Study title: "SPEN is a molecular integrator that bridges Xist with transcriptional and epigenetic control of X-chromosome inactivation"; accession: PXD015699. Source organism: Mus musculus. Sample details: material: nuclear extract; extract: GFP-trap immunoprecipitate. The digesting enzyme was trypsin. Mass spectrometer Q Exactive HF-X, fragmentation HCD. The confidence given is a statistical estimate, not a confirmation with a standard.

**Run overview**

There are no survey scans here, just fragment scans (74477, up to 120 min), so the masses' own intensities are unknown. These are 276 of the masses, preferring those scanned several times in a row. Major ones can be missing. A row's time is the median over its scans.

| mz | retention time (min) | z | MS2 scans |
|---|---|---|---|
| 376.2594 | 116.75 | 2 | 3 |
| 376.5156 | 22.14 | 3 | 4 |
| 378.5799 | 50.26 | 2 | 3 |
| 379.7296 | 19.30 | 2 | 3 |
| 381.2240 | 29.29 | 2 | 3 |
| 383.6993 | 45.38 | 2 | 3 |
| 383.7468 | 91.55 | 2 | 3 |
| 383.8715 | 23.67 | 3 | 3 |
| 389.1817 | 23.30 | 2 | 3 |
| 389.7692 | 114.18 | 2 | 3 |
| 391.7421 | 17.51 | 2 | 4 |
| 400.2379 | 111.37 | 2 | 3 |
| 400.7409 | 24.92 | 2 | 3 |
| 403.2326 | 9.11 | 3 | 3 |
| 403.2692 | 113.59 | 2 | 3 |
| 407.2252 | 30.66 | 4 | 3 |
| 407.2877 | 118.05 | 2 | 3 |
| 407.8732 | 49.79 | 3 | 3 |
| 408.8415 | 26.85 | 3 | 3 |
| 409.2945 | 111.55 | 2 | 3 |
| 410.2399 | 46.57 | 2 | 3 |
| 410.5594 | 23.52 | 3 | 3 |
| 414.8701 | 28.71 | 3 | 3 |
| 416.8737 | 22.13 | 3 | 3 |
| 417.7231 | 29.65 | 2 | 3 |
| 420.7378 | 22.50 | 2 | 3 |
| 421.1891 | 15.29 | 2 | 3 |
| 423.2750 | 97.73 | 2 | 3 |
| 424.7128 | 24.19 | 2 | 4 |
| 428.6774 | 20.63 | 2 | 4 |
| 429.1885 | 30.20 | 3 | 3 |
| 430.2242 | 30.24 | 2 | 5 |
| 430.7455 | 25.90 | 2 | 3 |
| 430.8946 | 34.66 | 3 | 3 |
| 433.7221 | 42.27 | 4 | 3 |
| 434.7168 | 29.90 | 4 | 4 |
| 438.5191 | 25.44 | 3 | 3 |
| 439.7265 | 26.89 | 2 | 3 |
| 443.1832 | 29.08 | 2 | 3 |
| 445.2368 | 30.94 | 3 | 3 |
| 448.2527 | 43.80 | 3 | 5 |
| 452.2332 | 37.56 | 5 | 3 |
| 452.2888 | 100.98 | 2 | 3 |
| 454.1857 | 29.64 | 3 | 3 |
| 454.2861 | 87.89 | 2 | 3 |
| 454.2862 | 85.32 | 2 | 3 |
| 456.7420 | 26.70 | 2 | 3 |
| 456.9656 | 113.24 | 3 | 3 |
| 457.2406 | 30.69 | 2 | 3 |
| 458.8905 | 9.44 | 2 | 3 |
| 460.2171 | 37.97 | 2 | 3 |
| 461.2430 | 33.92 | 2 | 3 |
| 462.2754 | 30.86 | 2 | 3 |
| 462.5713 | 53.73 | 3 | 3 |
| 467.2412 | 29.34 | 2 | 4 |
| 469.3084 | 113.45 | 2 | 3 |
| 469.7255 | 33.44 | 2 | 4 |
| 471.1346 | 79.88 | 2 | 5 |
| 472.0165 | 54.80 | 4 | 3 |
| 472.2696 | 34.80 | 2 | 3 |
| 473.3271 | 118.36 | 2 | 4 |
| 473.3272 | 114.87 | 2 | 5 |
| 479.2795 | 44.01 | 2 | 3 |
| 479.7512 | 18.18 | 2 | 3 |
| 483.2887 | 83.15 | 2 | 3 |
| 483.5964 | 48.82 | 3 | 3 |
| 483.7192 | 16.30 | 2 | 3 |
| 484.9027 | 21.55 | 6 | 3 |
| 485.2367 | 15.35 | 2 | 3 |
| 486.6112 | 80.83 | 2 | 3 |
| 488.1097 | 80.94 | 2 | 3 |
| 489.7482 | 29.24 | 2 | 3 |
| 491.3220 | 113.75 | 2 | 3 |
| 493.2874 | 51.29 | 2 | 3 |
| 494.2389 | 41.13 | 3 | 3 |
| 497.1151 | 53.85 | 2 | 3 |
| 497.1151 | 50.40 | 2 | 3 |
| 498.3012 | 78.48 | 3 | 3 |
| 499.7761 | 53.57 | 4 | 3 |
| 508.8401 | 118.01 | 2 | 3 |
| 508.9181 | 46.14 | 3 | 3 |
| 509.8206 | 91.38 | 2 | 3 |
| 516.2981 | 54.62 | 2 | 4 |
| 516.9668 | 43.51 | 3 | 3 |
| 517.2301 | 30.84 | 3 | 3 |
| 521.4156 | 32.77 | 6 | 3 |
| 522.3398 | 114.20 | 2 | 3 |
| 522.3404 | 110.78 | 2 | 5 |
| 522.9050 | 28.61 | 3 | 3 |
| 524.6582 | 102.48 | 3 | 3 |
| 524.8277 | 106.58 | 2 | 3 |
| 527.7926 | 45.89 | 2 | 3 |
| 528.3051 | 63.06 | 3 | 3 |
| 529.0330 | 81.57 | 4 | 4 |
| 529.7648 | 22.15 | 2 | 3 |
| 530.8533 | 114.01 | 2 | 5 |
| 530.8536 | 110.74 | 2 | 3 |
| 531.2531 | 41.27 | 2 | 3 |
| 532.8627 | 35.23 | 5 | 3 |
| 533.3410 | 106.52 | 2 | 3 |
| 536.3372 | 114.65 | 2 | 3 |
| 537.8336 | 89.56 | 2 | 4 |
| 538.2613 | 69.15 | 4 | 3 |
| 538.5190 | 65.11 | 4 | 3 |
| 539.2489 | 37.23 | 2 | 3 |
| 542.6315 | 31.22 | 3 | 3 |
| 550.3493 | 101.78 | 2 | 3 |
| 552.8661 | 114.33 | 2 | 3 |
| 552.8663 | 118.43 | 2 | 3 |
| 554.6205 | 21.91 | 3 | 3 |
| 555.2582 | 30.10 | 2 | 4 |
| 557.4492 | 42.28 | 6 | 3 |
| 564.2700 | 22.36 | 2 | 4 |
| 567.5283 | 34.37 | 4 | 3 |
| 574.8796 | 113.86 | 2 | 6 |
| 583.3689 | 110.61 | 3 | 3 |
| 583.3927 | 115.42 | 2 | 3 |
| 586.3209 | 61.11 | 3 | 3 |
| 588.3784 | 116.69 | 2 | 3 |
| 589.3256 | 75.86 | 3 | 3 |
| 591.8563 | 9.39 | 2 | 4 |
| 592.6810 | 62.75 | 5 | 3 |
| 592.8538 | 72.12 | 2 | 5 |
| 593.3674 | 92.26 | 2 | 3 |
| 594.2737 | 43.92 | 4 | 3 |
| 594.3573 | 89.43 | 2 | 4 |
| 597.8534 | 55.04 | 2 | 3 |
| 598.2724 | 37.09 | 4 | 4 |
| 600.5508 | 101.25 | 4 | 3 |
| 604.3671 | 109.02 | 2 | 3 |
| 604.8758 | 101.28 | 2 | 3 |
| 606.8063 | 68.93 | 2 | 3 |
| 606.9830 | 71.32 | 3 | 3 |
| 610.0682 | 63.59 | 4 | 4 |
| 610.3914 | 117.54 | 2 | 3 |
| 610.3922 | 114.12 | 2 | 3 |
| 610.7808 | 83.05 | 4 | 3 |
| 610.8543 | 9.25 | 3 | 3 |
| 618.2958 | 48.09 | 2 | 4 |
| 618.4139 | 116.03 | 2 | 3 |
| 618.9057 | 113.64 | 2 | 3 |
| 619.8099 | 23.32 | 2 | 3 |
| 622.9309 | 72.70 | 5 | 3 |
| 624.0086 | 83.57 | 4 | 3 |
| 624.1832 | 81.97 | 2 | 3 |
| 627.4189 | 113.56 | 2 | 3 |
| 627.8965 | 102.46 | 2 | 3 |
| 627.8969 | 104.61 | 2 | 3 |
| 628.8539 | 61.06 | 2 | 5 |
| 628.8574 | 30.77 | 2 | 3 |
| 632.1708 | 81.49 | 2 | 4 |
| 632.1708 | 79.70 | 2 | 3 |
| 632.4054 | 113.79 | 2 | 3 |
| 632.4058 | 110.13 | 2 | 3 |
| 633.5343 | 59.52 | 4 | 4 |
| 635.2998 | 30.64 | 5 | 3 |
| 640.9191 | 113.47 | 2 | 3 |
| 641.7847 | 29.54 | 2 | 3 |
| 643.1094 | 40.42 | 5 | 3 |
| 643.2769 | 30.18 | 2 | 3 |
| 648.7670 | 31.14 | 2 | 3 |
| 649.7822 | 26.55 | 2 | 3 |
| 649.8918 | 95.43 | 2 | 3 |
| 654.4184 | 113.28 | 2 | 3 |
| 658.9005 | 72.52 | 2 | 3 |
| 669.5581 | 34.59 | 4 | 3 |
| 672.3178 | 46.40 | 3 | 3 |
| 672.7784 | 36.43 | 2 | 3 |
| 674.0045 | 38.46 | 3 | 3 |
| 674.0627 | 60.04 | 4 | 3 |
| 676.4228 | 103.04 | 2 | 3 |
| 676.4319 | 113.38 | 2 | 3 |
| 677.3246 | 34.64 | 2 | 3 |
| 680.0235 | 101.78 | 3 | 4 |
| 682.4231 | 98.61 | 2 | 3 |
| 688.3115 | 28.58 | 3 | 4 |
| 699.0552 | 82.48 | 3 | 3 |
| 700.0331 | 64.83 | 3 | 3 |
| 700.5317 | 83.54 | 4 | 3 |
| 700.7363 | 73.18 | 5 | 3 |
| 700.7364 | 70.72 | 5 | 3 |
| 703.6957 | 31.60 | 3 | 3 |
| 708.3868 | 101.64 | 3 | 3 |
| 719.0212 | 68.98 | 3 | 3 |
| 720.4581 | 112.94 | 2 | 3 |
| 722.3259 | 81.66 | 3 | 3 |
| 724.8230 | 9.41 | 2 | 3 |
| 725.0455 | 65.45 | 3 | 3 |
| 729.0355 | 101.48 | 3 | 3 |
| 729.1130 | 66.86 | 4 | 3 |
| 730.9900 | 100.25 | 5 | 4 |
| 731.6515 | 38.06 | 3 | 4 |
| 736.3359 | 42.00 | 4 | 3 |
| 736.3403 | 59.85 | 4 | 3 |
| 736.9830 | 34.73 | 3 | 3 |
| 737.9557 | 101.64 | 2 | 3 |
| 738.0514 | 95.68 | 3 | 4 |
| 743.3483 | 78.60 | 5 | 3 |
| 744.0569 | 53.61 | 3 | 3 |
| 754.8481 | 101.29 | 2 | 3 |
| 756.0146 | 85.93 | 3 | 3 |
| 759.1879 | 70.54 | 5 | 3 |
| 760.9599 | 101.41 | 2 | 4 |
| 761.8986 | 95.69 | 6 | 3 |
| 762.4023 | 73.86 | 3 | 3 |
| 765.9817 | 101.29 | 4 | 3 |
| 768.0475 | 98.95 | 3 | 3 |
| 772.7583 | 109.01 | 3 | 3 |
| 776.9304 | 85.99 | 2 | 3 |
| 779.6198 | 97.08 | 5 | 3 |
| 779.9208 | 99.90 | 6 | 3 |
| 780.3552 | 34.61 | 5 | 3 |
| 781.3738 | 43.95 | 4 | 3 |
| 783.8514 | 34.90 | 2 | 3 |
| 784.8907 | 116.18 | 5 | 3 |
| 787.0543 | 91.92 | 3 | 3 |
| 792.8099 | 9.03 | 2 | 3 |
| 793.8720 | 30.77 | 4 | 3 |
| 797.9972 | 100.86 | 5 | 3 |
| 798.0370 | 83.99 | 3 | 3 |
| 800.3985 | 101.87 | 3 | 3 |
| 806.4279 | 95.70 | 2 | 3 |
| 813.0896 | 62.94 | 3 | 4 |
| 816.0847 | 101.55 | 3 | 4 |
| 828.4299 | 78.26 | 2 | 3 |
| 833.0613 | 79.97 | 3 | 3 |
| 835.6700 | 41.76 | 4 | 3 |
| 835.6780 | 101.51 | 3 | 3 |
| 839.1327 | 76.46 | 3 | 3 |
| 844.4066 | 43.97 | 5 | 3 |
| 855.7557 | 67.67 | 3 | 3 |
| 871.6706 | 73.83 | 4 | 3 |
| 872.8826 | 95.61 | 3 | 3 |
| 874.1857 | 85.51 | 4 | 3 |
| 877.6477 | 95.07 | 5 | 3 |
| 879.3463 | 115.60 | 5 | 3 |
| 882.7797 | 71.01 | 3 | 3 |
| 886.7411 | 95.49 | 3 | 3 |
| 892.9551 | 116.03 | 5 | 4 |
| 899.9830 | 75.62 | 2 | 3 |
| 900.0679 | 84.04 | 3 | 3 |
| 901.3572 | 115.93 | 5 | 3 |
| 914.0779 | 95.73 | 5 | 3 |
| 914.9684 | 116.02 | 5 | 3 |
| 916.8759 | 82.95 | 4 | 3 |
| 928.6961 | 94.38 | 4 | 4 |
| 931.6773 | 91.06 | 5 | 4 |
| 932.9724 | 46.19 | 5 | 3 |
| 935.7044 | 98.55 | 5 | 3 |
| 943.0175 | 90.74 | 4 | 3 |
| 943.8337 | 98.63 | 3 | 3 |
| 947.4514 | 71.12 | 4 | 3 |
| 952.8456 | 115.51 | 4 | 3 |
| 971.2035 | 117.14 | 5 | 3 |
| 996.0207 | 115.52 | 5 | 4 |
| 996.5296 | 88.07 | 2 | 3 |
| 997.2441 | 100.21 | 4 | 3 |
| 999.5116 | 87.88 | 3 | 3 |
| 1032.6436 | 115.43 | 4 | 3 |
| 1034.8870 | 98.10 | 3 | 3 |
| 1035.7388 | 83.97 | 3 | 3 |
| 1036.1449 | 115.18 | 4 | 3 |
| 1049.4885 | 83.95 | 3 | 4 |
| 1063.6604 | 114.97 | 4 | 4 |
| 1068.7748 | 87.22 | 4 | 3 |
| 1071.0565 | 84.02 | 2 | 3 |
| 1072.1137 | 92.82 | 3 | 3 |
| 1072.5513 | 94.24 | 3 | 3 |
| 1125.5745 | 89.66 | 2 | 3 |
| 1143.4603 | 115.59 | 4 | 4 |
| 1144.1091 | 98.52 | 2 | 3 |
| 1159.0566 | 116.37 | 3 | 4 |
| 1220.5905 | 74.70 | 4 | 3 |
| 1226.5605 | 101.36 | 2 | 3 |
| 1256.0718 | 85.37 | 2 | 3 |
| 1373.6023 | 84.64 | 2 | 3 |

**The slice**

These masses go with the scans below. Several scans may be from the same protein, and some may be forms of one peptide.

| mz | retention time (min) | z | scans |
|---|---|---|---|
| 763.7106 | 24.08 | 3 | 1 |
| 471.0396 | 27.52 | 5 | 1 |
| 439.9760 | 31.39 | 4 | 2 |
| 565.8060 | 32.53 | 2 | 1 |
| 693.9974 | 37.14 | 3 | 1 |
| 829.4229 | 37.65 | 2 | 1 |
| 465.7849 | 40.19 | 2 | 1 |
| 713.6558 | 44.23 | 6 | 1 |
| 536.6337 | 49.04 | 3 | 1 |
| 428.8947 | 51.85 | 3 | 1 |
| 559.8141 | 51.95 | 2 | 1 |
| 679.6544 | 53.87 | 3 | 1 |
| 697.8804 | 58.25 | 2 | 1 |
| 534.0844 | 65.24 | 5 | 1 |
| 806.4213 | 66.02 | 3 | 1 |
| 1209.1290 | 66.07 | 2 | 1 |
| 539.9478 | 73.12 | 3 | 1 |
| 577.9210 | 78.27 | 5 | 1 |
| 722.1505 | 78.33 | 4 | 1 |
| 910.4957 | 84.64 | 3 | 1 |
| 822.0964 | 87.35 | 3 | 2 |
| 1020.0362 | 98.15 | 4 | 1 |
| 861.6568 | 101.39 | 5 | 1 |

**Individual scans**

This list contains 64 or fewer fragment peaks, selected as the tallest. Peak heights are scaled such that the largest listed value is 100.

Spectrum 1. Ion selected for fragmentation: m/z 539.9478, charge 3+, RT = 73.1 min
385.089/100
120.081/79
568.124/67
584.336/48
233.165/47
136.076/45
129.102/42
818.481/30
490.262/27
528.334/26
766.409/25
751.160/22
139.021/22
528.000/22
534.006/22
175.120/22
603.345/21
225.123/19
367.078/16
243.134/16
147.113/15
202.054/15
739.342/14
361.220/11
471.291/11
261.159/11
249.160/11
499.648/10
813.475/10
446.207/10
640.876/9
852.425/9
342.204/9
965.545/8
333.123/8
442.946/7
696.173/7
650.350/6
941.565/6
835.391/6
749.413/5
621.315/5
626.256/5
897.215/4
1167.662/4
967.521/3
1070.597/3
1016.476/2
Ions assigned: imm. F 120.081, imm. Y 136.076, y1+ 175.120, y3+ 361.220, y4+ 490.262, y5+ 603.345, b5+ 626.256, b6+ 739.342, y6+ 766.409, b7+ 852.425
Matches:
1) EFHDPLIYIESVR: confident

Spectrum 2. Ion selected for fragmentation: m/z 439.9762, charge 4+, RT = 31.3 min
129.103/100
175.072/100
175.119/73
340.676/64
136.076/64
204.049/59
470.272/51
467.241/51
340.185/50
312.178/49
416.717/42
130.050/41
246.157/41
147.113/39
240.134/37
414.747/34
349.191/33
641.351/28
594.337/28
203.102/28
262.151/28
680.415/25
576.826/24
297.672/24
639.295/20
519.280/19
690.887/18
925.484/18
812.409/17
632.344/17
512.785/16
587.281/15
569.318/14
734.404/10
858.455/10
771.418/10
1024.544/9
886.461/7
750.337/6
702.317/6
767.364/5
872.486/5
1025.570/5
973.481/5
Ions assigned: a2+ 175.072, y1+ 175.119, y2+ 312.178, y5-H2O++ 340.185, y5-NH3++ 340.676, y5++ 349.191, y8++ 512.785, y4+ 569.318, y9++ 576.826, y10-H2O++ 632.344, y10++ 641.351, y11++ 690.887, y12++ 734.404, y6+ 812.409, y7+ 925.484, y8+ 1024.544
Matches:
1) DSSSVEKVLDQKEHR: confident

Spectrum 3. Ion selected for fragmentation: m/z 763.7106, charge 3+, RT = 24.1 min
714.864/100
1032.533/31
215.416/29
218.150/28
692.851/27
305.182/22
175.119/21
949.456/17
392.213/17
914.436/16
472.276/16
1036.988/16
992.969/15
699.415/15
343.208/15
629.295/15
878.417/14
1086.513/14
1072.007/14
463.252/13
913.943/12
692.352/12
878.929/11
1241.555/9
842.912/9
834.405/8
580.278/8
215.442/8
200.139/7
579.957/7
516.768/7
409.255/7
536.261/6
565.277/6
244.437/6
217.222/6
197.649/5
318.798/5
Ions assigned: y2-H2O+ 200.139, y2+ 218.150, y3+ 305.182, y4+ 392.213, y5+ 463.252, y12++ 516.768, b11++ 565.277, b12++ 629.295, y8+ 692.352, y17-H2O++ 714.864, b17-NH3++ 834.405, b17++ 842.912, b18++ 878.417, b19++ 913.943, b8+ 914.436, b20++ 949.456, b21++ 992.969, y12+ 1032.533, b23++ 1072.007
Matches:
1) ADSRREQASGAQPTAASAAASSAK: probable

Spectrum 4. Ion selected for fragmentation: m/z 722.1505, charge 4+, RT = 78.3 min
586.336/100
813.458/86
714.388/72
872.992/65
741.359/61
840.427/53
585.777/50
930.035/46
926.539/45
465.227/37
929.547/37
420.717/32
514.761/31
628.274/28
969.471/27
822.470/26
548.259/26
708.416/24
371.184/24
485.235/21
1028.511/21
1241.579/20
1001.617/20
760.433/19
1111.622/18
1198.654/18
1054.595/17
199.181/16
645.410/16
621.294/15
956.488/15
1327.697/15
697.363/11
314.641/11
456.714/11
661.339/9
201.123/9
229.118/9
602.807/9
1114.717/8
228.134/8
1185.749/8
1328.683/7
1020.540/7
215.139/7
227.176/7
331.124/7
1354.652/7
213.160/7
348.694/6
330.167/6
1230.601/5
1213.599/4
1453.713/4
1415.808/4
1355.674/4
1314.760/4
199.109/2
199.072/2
Ions assigned: internal LTD 330.167, b8-NH3++ 456.714, b8++ 465.227, b9++ 514.761, y6+ 645.410, y13++ 708.416, y7+ 760.433, y15-H2O++ 813.458, y15++ 822.470, y16++ 872.992, y17++ 929.547, y9+ 1001.617, b9+ 1028.511, y11+ 1185.749, y12+ 1314.760, y13+ 1415.808, b13-NH3+ 1453.713
Matches:
1) KTAHSFEQVLTDITEAIKLDSGVVKR: probable

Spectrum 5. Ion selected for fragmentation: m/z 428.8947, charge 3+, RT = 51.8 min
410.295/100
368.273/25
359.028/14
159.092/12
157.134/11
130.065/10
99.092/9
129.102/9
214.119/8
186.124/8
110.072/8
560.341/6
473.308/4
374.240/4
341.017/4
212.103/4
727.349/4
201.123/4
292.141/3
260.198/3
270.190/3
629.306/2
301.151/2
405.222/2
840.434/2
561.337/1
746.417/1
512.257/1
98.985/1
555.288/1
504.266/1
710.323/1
Ions assigned: y1-H2O+ 129.102, imm. W 159.092, a2+ 186.124, b2+ 214.119, y2+ 260.198, y3+ 374.240, y4+ 473.308, y5+ 560.341, y6+ 746.417
Matches:
1) NVNPNWSVNIK: confident

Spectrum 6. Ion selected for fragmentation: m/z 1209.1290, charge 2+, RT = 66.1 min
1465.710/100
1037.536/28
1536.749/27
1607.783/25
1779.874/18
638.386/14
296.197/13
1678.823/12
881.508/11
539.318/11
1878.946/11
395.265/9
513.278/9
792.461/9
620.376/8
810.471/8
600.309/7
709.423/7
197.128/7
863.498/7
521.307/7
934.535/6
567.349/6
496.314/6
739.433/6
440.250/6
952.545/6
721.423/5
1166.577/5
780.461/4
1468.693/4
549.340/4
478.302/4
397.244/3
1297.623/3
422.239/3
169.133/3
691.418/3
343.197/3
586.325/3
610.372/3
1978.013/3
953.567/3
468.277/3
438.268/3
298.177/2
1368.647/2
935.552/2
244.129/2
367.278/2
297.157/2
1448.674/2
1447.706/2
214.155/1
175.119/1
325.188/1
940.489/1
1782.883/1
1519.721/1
Ions assigned: internal PV-CO 169.133, y1+ 175.119, internal PV 197.128, b3+ 244.129, internal PVV 296.197, internal TPV 298.177, internal VTAA 343.197, internal PVVV 395.265, internal TPVV 397.244, b5-H2O+ 422.239, b5+ 440.250, internal PVVVT 496.314, y5+ 513.278, b6-H2O+ 521.307, b6+ 539.318, internal PVVVTA 567.349, y6+ 600.309, b7-H2O+ 620.376, b7+ 638.386, b8-H2O+ 721.423, b8+ 739.433, b9-H2O+ 792.461, b9+ 810.471, b10-H2O+ 863.498, b10+ 881.508, b11-H2O+ 934.535, y10+ 940.489, b11+ 952.545, y11+ 1037.536, y12+ 1166.577, y13+ 1297.623, y14+ 1368.647, y15-H2O+ 1447.706, y15-NH3+ 1448.674, y15+ 1465.710, y16-NH3+ 1519.721, y16+ 1536.749, y17+ 1607.783, y18+ 1678.823, y19+ 1779.874, y20+ 1878.946, y21+ 1978.013
Matches:
1) AATPVVVTAAAPAMEPGPSVSPGPSR: confident

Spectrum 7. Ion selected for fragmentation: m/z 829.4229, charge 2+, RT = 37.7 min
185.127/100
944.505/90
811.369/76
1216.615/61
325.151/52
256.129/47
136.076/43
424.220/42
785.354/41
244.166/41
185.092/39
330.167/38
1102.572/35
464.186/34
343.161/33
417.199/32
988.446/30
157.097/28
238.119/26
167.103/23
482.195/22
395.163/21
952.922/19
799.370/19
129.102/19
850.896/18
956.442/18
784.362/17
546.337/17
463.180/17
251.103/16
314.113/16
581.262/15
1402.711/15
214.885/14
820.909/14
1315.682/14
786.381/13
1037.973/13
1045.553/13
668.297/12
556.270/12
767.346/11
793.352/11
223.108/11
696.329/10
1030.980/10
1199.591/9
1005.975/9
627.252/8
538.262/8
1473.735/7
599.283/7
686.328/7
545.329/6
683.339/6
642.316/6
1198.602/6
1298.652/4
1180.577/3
Ions assigned: y1-H2O+ 129.102, a2+ 157.097, b2+ 185.092, b3-H2O+ 238.119, y2+ 244.166, b3+ 256.129, b4-H2O+ 325.151, b4+ 343.161, b5-H2O+ 424.220, b6-H2O+ 538.262, y5+ 545.329, b6+ 556.270, b8-H2O+ 696.329, parent-NH3++ 820.909, y9+ 944.505, y10+ 1045.553, y11+ 1102.572, y12-H2O+ 1198.602, y12-NH3+ 1199.591, y12+ 1216.615, y13-NH3+ 1298.652, y13+ 1315.682, y14+ 1402.711
Matches:
1) SPASVNGTPSSQLSTPK: confident

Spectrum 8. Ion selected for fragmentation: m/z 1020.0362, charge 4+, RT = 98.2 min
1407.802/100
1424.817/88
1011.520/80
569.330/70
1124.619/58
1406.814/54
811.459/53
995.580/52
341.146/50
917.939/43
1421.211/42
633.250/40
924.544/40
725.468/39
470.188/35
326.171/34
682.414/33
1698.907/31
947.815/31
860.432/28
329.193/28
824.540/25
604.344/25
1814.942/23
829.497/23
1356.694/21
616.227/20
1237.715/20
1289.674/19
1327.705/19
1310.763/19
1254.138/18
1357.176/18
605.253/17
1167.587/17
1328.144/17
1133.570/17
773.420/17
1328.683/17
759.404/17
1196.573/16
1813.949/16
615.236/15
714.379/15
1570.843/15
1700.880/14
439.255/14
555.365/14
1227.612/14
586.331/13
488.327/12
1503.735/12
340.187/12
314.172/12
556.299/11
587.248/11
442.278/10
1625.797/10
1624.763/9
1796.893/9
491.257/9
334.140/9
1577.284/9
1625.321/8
Ions assigned: internal IEA 314.172, internal PID 326.171, internal FGE 334.140, internal ELP 340.187, internal NPE 341.146, internal LPID 439.255, b4+ 488.327, y5+ 569.330, y6+ 682.414, y7+ 811.459, b8+ 829.497, y8+ 924.544, y9+ 995.580, y10+ 1124.619, y20-NH3++ 1167.587, y11+ 1237.715, b22++ 1254.138, b23++ 1327.705, b13+ 1356.694, y14+ 1570.843, b28++ 1577.284, b29-NH3++ 1625.321, y15+ 1698.907
Matches:
1) KIFVGGLNPEATEEKIREYFGQFGEIEAIELPIDPK: probable

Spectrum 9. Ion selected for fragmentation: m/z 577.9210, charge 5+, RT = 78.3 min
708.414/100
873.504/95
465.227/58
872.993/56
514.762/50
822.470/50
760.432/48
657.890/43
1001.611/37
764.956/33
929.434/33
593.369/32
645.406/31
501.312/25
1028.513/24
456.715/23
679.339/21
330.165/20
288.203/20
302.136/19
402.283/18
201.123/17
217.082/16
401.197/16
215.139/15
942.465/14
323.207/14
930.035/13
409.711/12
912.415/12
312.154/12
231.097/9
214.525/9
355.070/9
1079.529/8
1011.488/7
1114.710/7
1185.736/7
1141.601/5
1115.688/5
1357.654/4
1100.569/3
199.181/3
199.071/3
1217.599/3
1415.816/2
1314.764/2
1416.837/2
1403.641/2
Same neutral mass as scan 4, at another charge and at about the same time. Recurring here: that scan's y7+, y9+, y11+, y12+, y13+, y13++, y15++ and y16++.
Ions assigned: internal TD-H2O 199.071, internal LT 215.139, internal TD 217.082, internal TE 231.097, internal TEA 302.136, internal LTD-H2O 312.154, y6++ 323.207, internal LTD 330.165, b7++ 401.197, y3+ 402.283, b8-NH3++ 456.715, b8++ 465.227, y9++ 501.312, b9++ 514.762, y11++ 593.369, y6+ 645.406, y12++ 657.890, b12++ 679.339, y13++ 708.414, y7+ 760.432, y14++ 764.956, y15++ 822.470, y16++ 872.993, y8+ 873.504, b8-NH3+ 912.415, y9+ 1001.611, b9-NH3+ 1011.488, b9+ 1028.513, b10+ 1141.601, y11+ 1185.736, y12+ 1314.764, y13+ 1415.816
Matches:
1) KTAHSFEQVLTDITEAIKLDSGVVKR: confident

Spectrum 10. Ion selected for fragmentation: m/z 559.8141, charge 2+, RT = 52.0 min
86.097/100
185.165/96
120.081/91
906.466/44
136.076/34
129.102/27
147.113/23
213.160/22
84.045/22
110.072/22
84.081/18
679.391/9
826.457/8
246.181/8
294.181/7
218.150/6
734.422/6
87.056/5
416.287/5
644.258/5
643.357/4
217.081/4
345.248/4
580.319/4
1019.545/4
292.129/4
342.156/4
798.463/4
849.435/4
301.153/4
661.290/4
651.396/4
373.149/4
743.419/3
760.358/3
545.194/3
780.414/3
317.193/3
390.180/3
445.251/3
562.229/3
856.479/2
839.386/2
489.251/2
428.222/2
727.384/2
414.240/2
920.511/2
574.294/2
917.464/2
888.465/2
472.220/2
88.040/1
Ions assigned: imm. K-NH3 84.081, imm. L/I 86.097, imm. N 87.056, imm. D 88.040, imm. F 120.081, y1-H2O+ 129.102, y1+ 147.113, a2+ 185.165, b2+ 213.160, y2+ 246.181, y3+ 345.248, internal GNFA 390.180, y4+ 416.287, y7+ 734.422, y8+ 849.435, y9-H2O+ 888.465, y9+ 906.466, y10+ 1019.545
Matches:
1) VIGDGNFAVVK: confident

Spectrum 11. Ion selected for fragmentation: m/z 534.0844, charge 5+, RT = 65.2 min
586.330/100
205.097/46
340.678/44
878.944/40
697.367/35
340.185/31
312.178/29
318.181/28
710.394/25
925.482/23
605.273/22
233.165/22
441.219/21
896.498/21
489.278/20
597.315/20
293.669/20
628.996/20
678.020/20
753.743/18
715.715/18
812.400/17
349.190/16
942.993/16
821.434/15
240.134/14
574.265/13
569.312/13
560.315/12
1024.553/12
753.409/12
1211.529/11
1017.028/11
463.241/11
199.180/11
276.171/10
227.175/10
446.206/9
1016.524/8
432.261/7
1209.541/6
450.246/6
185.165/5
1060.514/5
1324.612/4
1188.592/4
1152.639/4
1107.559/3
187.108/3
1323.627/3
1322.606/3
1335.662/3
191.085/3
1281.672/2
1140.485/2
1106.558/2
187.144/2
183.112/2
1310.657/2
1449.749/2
Relative to scan 2, the neutral mass is about 909.51 Da heavier. Shared peaks include that scan's y2+, y4+, y5++, y6+, y7+ and y8+.
Ions assigned: internal SV 187.108, internal IL-CO 199.180, b2+ 205.097, internal IL 227.175, internal FK 276.171, y2+ 312.178, internal GFI 318.181, y5-H2O++ 340.185, y5-NH3++ 340.678, y5++ 349.190, y3+ 441.219, y7++ 463.241, y4+ 569.312, y16+++ 628.996, y17+++ 678.020, y5+ 697.367, y18+++ 715.715, y19+++ 753.409, y19+++ isotope 753.743, y6+ 812.400, y14++ 821.434, y15++ 878.944, y7+ 925.482, y16++ 942.993, y17++ 1016.524, y17++ isotope 1017.028, y8+ 1024.553, y9+ 1152.639
Matches:
1) GFGFILFKDSSSVEKVLDQKEHR: confident
Likely interfering peptide: TASVLFAGFR/2 at m/z 534.80, with y4+ 450.246, y5+ 597.315, y6+ 710.394, y8+ 896.498

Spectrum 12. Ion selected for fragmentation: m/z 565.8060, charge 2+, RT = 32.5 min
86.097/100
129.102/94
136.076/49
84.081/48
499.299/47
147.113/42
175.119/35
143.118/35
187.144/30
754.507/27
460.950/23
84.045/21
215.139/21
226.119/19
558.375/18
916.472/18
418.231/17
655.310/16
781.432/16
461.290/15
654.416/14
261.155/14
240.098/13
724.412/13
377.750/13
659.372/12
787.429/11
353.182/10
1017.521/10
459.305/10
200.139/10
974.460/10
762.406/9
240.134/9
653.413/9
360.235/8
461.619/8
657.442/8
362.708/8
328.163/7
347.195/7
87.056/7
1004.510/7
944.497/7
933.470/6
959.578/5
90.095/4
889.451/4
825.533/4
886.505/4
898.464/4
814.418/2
Ions assigned: imm. E-H2O 84.045, imm. K-NH3 84.081, imm. L/I 86.097, y1-H2O+ 129.102, y1+ 147.113, a2+ 187.144, b2+ 215.139, y3+ 347.195, y4+ 418.231, y6+ 659.372, y7+ 787.429, y8-H2O+ 898.464, y8+ 916.472, y9+ 1017.521
Matches:
1) LTEQLQAAEK: confident
Likely interfering peptide: APSRQDVYGPQPQVR/3 at m/z 566.63, with y1+ 175.119, y4+ 499.299, y6+ 724.412, y7+ 781.432, y8+ 944.497

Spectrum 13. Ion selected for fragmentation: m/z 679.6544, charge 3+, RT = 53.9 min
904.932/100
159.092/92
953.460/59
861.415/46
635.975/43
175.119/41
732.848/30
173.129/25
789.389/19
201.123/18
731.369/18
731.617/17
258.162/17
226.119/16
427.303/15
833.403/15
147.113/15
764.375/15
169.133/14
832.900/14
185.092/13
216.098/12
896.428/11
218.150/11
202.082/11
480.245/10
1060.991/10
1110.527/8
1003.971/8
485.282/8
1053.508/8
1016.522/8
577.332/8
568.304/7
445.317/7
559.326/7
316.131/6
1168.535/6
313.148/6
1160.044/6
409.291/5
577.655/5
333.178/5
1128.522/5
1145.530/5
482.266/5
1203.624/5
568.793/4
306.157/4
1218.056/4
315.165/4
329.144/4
Ions assigned: imm. W 159.092, internal SL-CO 173.129, y1+ 175.119, internal PS 185.092, internal SL 201.123, b3+ 316.131, internal PSGS 329.144, y7-H2O++ 480.245, y17+++ 635.975, y12++ 732.848, y13++ 789.389, y14++ 832.900, y14++ isotope 833.403, y15++ 861.415, y16++ 904.932, y17++ 953.460
Matches:
1) MPSGSLSESSPRPSFWER: probable

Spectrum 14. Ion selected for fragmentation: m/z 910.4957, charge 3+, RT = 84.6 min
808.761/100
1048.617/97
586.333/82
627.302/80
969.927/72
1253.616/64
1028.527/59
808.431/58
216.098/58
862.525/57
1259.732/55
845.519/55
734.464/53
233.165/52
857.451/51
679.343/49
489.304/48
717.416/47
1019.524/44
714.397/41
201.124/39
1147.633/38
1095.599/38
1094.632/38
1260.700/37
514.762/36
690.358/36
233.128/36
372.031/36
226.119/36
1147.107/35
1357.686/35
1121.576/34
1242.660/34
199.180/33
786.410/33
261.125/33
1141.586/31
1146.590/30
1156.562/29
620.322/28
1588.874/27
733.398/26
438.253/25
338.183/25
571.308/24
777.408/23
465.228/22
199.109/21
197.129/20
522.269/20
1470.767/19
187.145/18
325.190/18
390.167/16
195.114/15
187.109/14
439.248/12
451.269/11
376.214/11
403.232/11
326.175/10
Compared with scan 9, the neutral mass is about 156.10 Da lighter. The peaks in common include scan 9's b8++, b9+, b9++, b10+ and b12++. Moved by the same mass: that scan's y6+ to 489.304 (y5+ here), y8+ to 717.416 (y7+ here), y9+ to 845.519 (y8+ here), y13+ to 1259.732 (y12+ here).
Ions assigned: b4+ 438.253, b8++ 465.228, y5+ 489.304, b9++ 514.762, b10++ 571.308, y6-H2O+ 586.333, b12++ 679.343, y7+ 717.416, b14-H2O++ 777.408, b14++ 786.410, y8+ 845.519, b9+ 1028.527, b10+ 1141.586, b11+ 1242.660, y12+ 1259.732, b12+ 1357.686, b13+ 1470.767, y15+ 1588.874
Matches:
1) KTAHSFEQVLTDITEAIKLDSGVVK: probable

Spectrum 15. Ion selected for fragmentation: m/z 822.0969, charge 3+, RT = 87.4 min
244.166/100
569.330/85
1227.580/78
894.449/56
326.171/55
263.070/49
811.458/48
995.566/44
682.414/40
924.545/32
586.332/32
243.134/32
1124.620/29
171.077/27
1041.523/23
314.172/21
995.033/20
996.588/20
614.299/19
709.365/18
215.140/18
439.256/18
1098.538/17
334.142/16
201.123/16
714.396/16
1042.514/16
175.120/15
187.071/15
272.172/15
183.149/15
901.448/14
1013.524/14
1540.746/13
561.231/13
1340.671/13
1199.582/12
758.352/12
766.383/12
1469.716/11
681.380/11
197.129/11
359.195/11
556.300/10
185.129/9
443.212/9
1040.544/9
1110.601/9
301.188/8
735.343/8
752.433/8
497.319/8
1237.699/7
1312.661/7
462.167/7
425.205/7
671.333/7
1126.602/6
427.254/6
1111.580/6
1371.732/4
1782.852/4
Relative to scan 8, the neutral mass is about 1612.85 Da lighter. Shared peaks include that scan's y5+, y6+, y7+, y8+, y9+, y10+ and y11+.
Ions assigned: internal AI 185.129, internal GE 187.071, internal EI-CO 215.140, internal EI 243.134, y2+ 244.166, internal IEA 314.172, internal PID 326.171, internal FGE 334.142, y3+ 359.195, internal IEAI 427.254, internal LPID 439.256, internal EIEA 443.212, y5+ 569.330, b10++ 614.299, y6+ 682.414, b5+ 709.365, b12++ 735.343, b6+ 766.383, y7+ 811.458, b7+ 894.449, y8+ 924.545, y9+ 995.566, a8+ 1013.524, b8+ 1041.523, b9+ 1098.538, y10+ 1124.620, a10+ 1199.582, b10+ 1227.580, y11+ 1237.699, b11+ 1340.671, b12+ 1469.716, b13+ 1540.746, b15+ 1782.852
Matches:
1) IREYFGQFGEIEAIELPIDPK: confident

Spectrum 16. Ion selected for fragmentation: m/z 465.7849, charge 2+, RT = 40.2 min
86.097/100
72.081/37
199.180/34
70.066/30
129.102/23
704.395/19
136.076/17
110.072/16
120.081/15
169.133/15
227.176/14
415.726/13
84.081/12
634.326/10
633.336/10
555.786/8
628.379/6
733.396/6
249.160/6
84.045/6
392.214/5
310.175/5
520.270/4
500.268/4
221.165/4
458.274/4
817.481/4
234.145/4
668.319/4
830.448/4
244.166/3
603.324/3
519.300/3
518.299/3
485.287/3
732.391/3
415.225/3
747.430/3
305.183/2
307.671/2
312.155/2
Ions assigned: imm. Q-NH3 84.045, imm. K-NH3 84.081, imm. L/I 86.097, y1-H2O+ 129.102, a2+ 199.180, b2+ 227.176, y2+ 234.145, y3+ 305.183, y4+ 392.214, y5+ 520.270, y7+ 704.395, y8+ 817.481
Matches:
1) LLALQSASK: confident

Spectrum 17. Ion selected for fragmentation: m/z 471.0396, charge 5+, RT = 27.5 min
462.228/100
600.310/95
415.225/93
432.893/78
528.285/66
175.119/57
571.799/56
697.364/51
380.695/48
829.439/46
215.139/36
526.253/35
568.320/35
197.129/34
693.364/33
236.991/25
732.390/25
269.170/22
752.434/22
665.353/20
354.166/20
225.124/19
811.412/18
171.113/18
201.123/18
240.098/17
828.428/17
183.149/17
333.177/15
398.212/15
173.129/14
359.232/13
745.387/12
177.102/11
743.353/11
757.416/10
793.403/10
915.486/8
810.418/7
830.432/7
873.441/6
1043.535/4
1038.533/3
Ions assigned: b2+ 171.113, y1+ 175.119, y8++ 380.695, y9++ 462.228, y10++ 526.253, y8-NH3+ 743.353, internal PKEVYQ 745.387, b7+ 752.434, b8+ 915.486, b9+ 1043.535
Matches:
1) VAQPKEVYQQQQYGSGGRGNR selected as M+1: probable

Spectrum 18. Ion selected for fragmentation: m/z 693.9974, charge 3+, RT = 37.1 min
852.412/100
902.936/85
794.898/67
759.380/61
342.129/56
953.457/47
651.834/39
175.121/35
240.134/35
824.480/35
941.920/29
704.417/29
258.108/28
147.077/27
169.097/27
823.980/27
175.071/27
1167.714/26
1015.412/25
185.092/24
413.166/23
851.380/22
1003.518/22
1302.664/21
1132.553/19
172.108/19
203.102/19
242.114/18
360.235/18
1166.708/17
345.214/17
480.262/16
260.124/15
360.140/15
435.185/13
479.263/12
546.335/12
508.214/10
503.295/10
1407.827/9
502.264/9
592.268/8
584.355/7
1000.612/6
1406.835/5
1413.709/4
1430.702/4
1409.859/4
Ions assigned: a2+ 147.077, b2+ 175.071, y1+ 175.121, internal TT-H2O 185.092, internal TT 203.102, b3-H2O+ 258.108, y8++ 502.264, y4+ 503.295, y11++ 651.834, y13++ 759.380, y14++ 794.898, y15++ 852.412, y16++ 902.936, y17++ 953.457, y8+ 1003.518, y9+ 1132.553, y11+ 1302.664, y12-NH3+ 1413.709
Matches:
1) SSTTDASQGLEDKEQNLTR: confident

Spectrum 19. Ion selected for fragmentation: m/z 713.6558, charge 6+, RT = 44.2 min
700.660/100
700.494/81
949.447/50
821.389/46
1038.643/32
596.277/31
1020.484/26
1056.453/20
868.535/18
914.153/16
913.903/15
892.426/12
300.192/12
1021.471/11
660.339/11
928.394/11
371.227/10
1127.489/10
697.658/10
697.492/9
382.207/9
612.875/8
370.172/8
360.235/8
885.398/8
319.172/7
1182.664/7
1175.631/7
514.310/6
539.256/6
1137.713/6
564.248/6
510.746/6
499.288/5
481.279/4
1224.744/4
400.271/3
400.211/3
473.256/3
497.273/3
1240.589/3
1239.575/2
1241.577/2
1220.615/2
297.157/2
Ions assigned: nothing assigned
Matches: unknown
Some peaks fit a peptide that may have been co-isolated: NSSVGLIQLNRPK/2 at m/z 713.41, with y4+ 514.310, y7+ 868.535, y9+ 1038.643, y10+ 1137.713, b11+ 1182.664, y11+ 1224.744

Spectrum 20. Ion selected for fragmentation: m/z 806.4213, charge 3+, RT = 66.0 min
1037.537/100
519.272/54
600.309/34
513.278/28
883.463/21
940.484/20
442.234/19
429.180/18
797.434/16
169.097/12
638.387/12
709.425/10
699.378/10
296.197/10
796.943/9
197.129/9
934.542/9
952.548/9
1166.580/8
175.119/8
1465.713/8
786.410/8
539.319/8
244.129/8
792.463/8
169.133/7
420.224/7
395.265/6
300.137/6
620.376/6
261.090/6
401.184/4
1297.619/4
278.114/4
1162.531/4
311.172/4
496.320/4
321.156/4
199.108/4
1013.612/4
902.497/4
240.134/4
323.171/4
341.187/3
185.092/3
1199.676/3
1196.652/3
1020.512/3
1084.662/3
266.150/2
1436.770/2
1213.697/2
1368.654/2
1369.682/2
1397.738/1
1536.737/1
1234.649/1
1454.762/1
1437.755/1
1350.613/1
The same neutral mass as scan 6, at another charge and at about the same time. Shared peaks include that scan's y6+, y10+, y11+, y12+, y13+, y14+, y15+ and y16+.
Ions assigned: internal AP 169.097, internal PV-CO 169.133, y1+ 175.119, internal PS 185.092, internal PV 197.129, internal TP 199.108, internal AAP 240.134, b3+ 244.129, internal ME 261.090, internal PVV 296.197, internal PAM 300.137, internal AAAP 311.172, b4-H2O+ 323.171, internal PVVV 395.265, internal PAME 429.180, y9++ 442.234, y5+ 513.278, y11++ 519.272, b6+ 539.319, y6+ 600.309, b7-H2O+ 620.376, b7+ 638.387, y7+ 699.378, y8+ 786.410, b9-H2O+ 792.463, y9+ 883.463, b11-H2O+ 934.542, y10+ 940.484, b11+ 952.548, y11-NH3+ 1020.512, y11+ 1037.537, y12+ 1166.580, y13+ 1297.619, y14+ 1368.654, y15+ 1465.713, y16+ 1536.737
Matches:
1) AATPVVVTAAAPAMEPGPSVSPGPSR: confident

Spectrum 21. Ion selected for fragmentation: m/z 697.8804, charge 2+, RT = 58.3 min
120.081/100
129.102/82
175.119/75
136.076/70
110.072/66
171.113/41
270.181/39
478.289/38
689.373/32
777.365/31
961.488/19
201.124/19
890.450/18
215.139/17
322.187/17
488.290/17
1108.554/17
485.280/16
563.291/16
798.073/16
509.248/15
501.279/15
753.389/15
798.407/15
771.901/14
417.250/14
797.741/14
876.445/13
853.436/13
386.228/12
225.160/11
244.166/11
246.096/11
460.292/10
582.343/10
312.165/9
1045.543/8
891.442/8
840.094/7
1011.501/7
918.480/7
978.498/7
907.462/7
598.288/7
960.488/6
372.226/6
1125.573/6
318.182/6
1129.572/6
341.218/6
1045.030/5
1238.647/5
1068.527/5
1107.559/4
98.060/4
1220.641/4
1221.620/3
Ions assigned: imm. F 120.081, b2+ 171.113, y1+ 175.119, internal IS 201.124, b3+ 270.181, internal VFA 318.182, y2+ 322.187, b4+ 417.250, a5+ 460.292, y3+ 478.289, b5+ 488.290, y9++ 563.291, parent-NH3++ 689.373, y6-NH3+ 777.365, y7-NH3+ 890.450, y8-NH3+ 961.488, y9-H2O+ 1107.559, y9-NH3+ 1108.554, y9+ 1125.573, b11+ 1220.641
Matches:
1) GLVFAISNDRFR: confident

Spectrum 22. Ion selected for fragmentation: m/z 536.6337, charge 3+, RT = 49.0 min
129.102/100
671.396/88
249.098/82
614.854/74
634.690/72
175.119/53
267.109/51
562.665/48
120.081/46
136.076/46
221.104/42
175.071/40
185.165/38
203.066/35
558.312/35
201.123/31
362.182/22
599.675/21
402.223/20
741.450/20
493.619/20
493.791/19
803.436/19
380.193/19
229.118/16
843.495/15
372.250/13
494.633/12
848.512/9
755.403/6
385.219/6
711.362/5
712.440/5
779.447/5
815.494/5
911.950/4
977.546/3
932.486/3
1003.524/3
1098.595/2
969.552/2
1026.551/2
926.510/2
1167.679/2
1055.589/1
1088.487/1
Ions assigned: y1+ 175.119, b2-H2O+ 249.098, b2+ 267.109, b3-H2O+ 362.182, y6++ 372.250, b3+ 380.193, y12+++ 493.619, y8++ 493.791, y9++ 558.312, y10++ 614.854, y11++ 671.396, y8-NH3+ 969.552, y9-NH3+ 1098.595
Matches:
1) EHLIENEVSILRR: confident

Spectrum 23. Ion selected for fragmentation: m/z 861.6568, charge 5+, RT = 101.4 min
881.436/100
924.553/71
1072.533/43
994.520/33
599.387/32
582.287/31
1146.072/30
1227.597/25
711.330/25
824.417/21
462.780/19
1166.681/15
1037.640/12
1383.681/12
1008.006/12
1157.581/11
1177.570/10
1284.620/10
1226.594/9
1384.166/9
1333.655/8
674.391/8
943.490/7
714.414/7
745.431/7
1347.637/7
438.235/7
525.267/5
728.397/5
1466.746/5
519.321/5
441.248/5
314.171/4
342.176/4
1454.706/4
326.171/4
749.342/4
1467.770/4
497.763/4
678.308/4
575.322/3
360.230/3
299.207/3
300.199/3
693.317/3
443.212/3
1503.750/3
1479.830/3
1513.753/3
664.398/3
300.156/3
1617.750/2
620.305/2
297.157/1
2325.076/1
Ions assigned: internal GEI 300.156, y5++ 300.199, internal IEA 314.171, internal PID 326.171, internal GGLN 342.176, b3+ 360.230, internal EIEA 443.212, y8++ 462.780, y9++ 519.321, y10-NH3++ 575.322, y5+ 599.387, y6+ 714.414, y8+ 924.553, y9+ 1037.640, y10+ 1166.681, y13+ 1479.830
Matches:
1) IFVGGLNPEATEEKIREYFGQFGEIEAIELPIDPKLNK: possible

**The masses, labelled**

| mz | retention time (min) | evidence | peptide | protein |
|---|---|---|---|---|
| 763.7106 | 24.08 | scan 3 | ADSRREQASGAQPTAASAAASSAK | Jarid2 |
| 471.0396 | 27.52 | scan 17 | VAQPKEVYQQQQYGSGGRGNR selected as M+1 | Hnrnpab |
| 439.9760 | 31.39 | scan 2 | DSSSVEKVLDQKEHR | Hnrnpab |
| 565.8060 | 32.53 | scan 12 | LTEQLQAAEK | Zfc3h1 |
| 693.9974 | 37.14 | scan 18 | SSTTDASQGLEDKEQNLTR | Zfc3h1 |
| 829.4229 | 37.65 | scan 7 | SPASVNGTPSSQLSTPK | Dclk2 |
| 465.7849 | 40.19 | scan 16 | LLALQSASK | Zfc3h1 |
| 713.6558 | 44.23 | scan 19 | no label | - |
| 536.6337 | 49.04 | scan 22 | EHLIENEVSILRR | Dclk2 |
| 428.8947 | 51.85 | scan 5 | NVNPNWSVNIK | Dclk2 |
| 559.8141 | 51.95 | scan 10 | VIGDGNFAVVK | Dclk2 |
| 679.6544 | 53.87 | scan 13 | MPSGSLSESSPRPSFWER | Zfc3h1 |
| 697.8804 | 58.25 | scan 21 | GLVFAISNDRFR | Dclk2 |
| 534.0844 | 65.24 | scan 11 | GFGFILFKDSSSVEKVLDQKEHR | Hnrnpab |
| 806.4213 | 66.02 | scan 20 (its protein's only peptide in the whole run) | AATPVVVTAAAPAMEPGPSVSPGPSR | Trim35 (rests on one peptide) |
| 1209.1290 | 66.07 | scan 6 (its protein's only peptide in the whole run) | AATPVVVTAAAPAMEPGPSVSPGPSR | Trim35 (rests on one peptide) |
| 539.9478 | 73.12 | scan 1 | EFHDPLIYIESVR | Jarid2 |
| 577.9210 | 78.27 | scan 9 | KTAHSFEQVLTDITEAIKLDSGVVKR | Dclk2 |
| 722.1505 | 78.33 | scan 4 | KTAHSFEQVLTDITEAIKLDSGVVKR | Dclk2 |
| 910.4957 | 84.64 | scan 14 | KTAHSFEQVLTDITEAIKLDSGVVK | Dclk2 |
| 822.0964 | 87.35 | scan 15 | IREYFGQFGEIEAIELPIDPK | Hnrnpab |
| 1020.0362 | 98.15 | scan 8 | KIFVGGLNPEATEEKIREYFGQFGEIEAIELPIDPK | Hnrnpab |
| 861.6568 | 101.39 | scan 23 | IFVGGLNPEATEEKIREYFGQFGEIEAIELPIDPKLNK (uncertain) | Hnrnpab, if the peptide is right |

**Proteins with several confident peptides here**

- Scans 1 and 3: 2 peptides of Protein Jumonji (Jarid2, Q62315). These scans cover residues 258-281 and 564-576 of its 1234 residues.
- Scans 2, 8, 11, 15 and 17: 5 peptides of Heterogeneous nuclear ribonucleoprotein A/B (Hnrnpab, Q99020). These scans cover residues 117-139, 160-195 and 233-253 of its 285 residues. Scan 23 may belong here too.
- Scans 4, 5, 7, 9, 10, 14, 21 and 22: 7 peptides of Serine/threonine-protein kinase DCLK2 (Dclk2, Q6PGN3). These scans cover residues 86-97, 160-170, 218-243, 316-332, 398-408 and 433-445 of its 756 residues.
- Scans 12, 13, 16 and 18: 4 peptides of Zinc finger, C3H1-type containing (Zfc3h1, B2RT41). These scans cover residues 119-136, 335-353, 380-388 and 874-883 of its 1992 residues.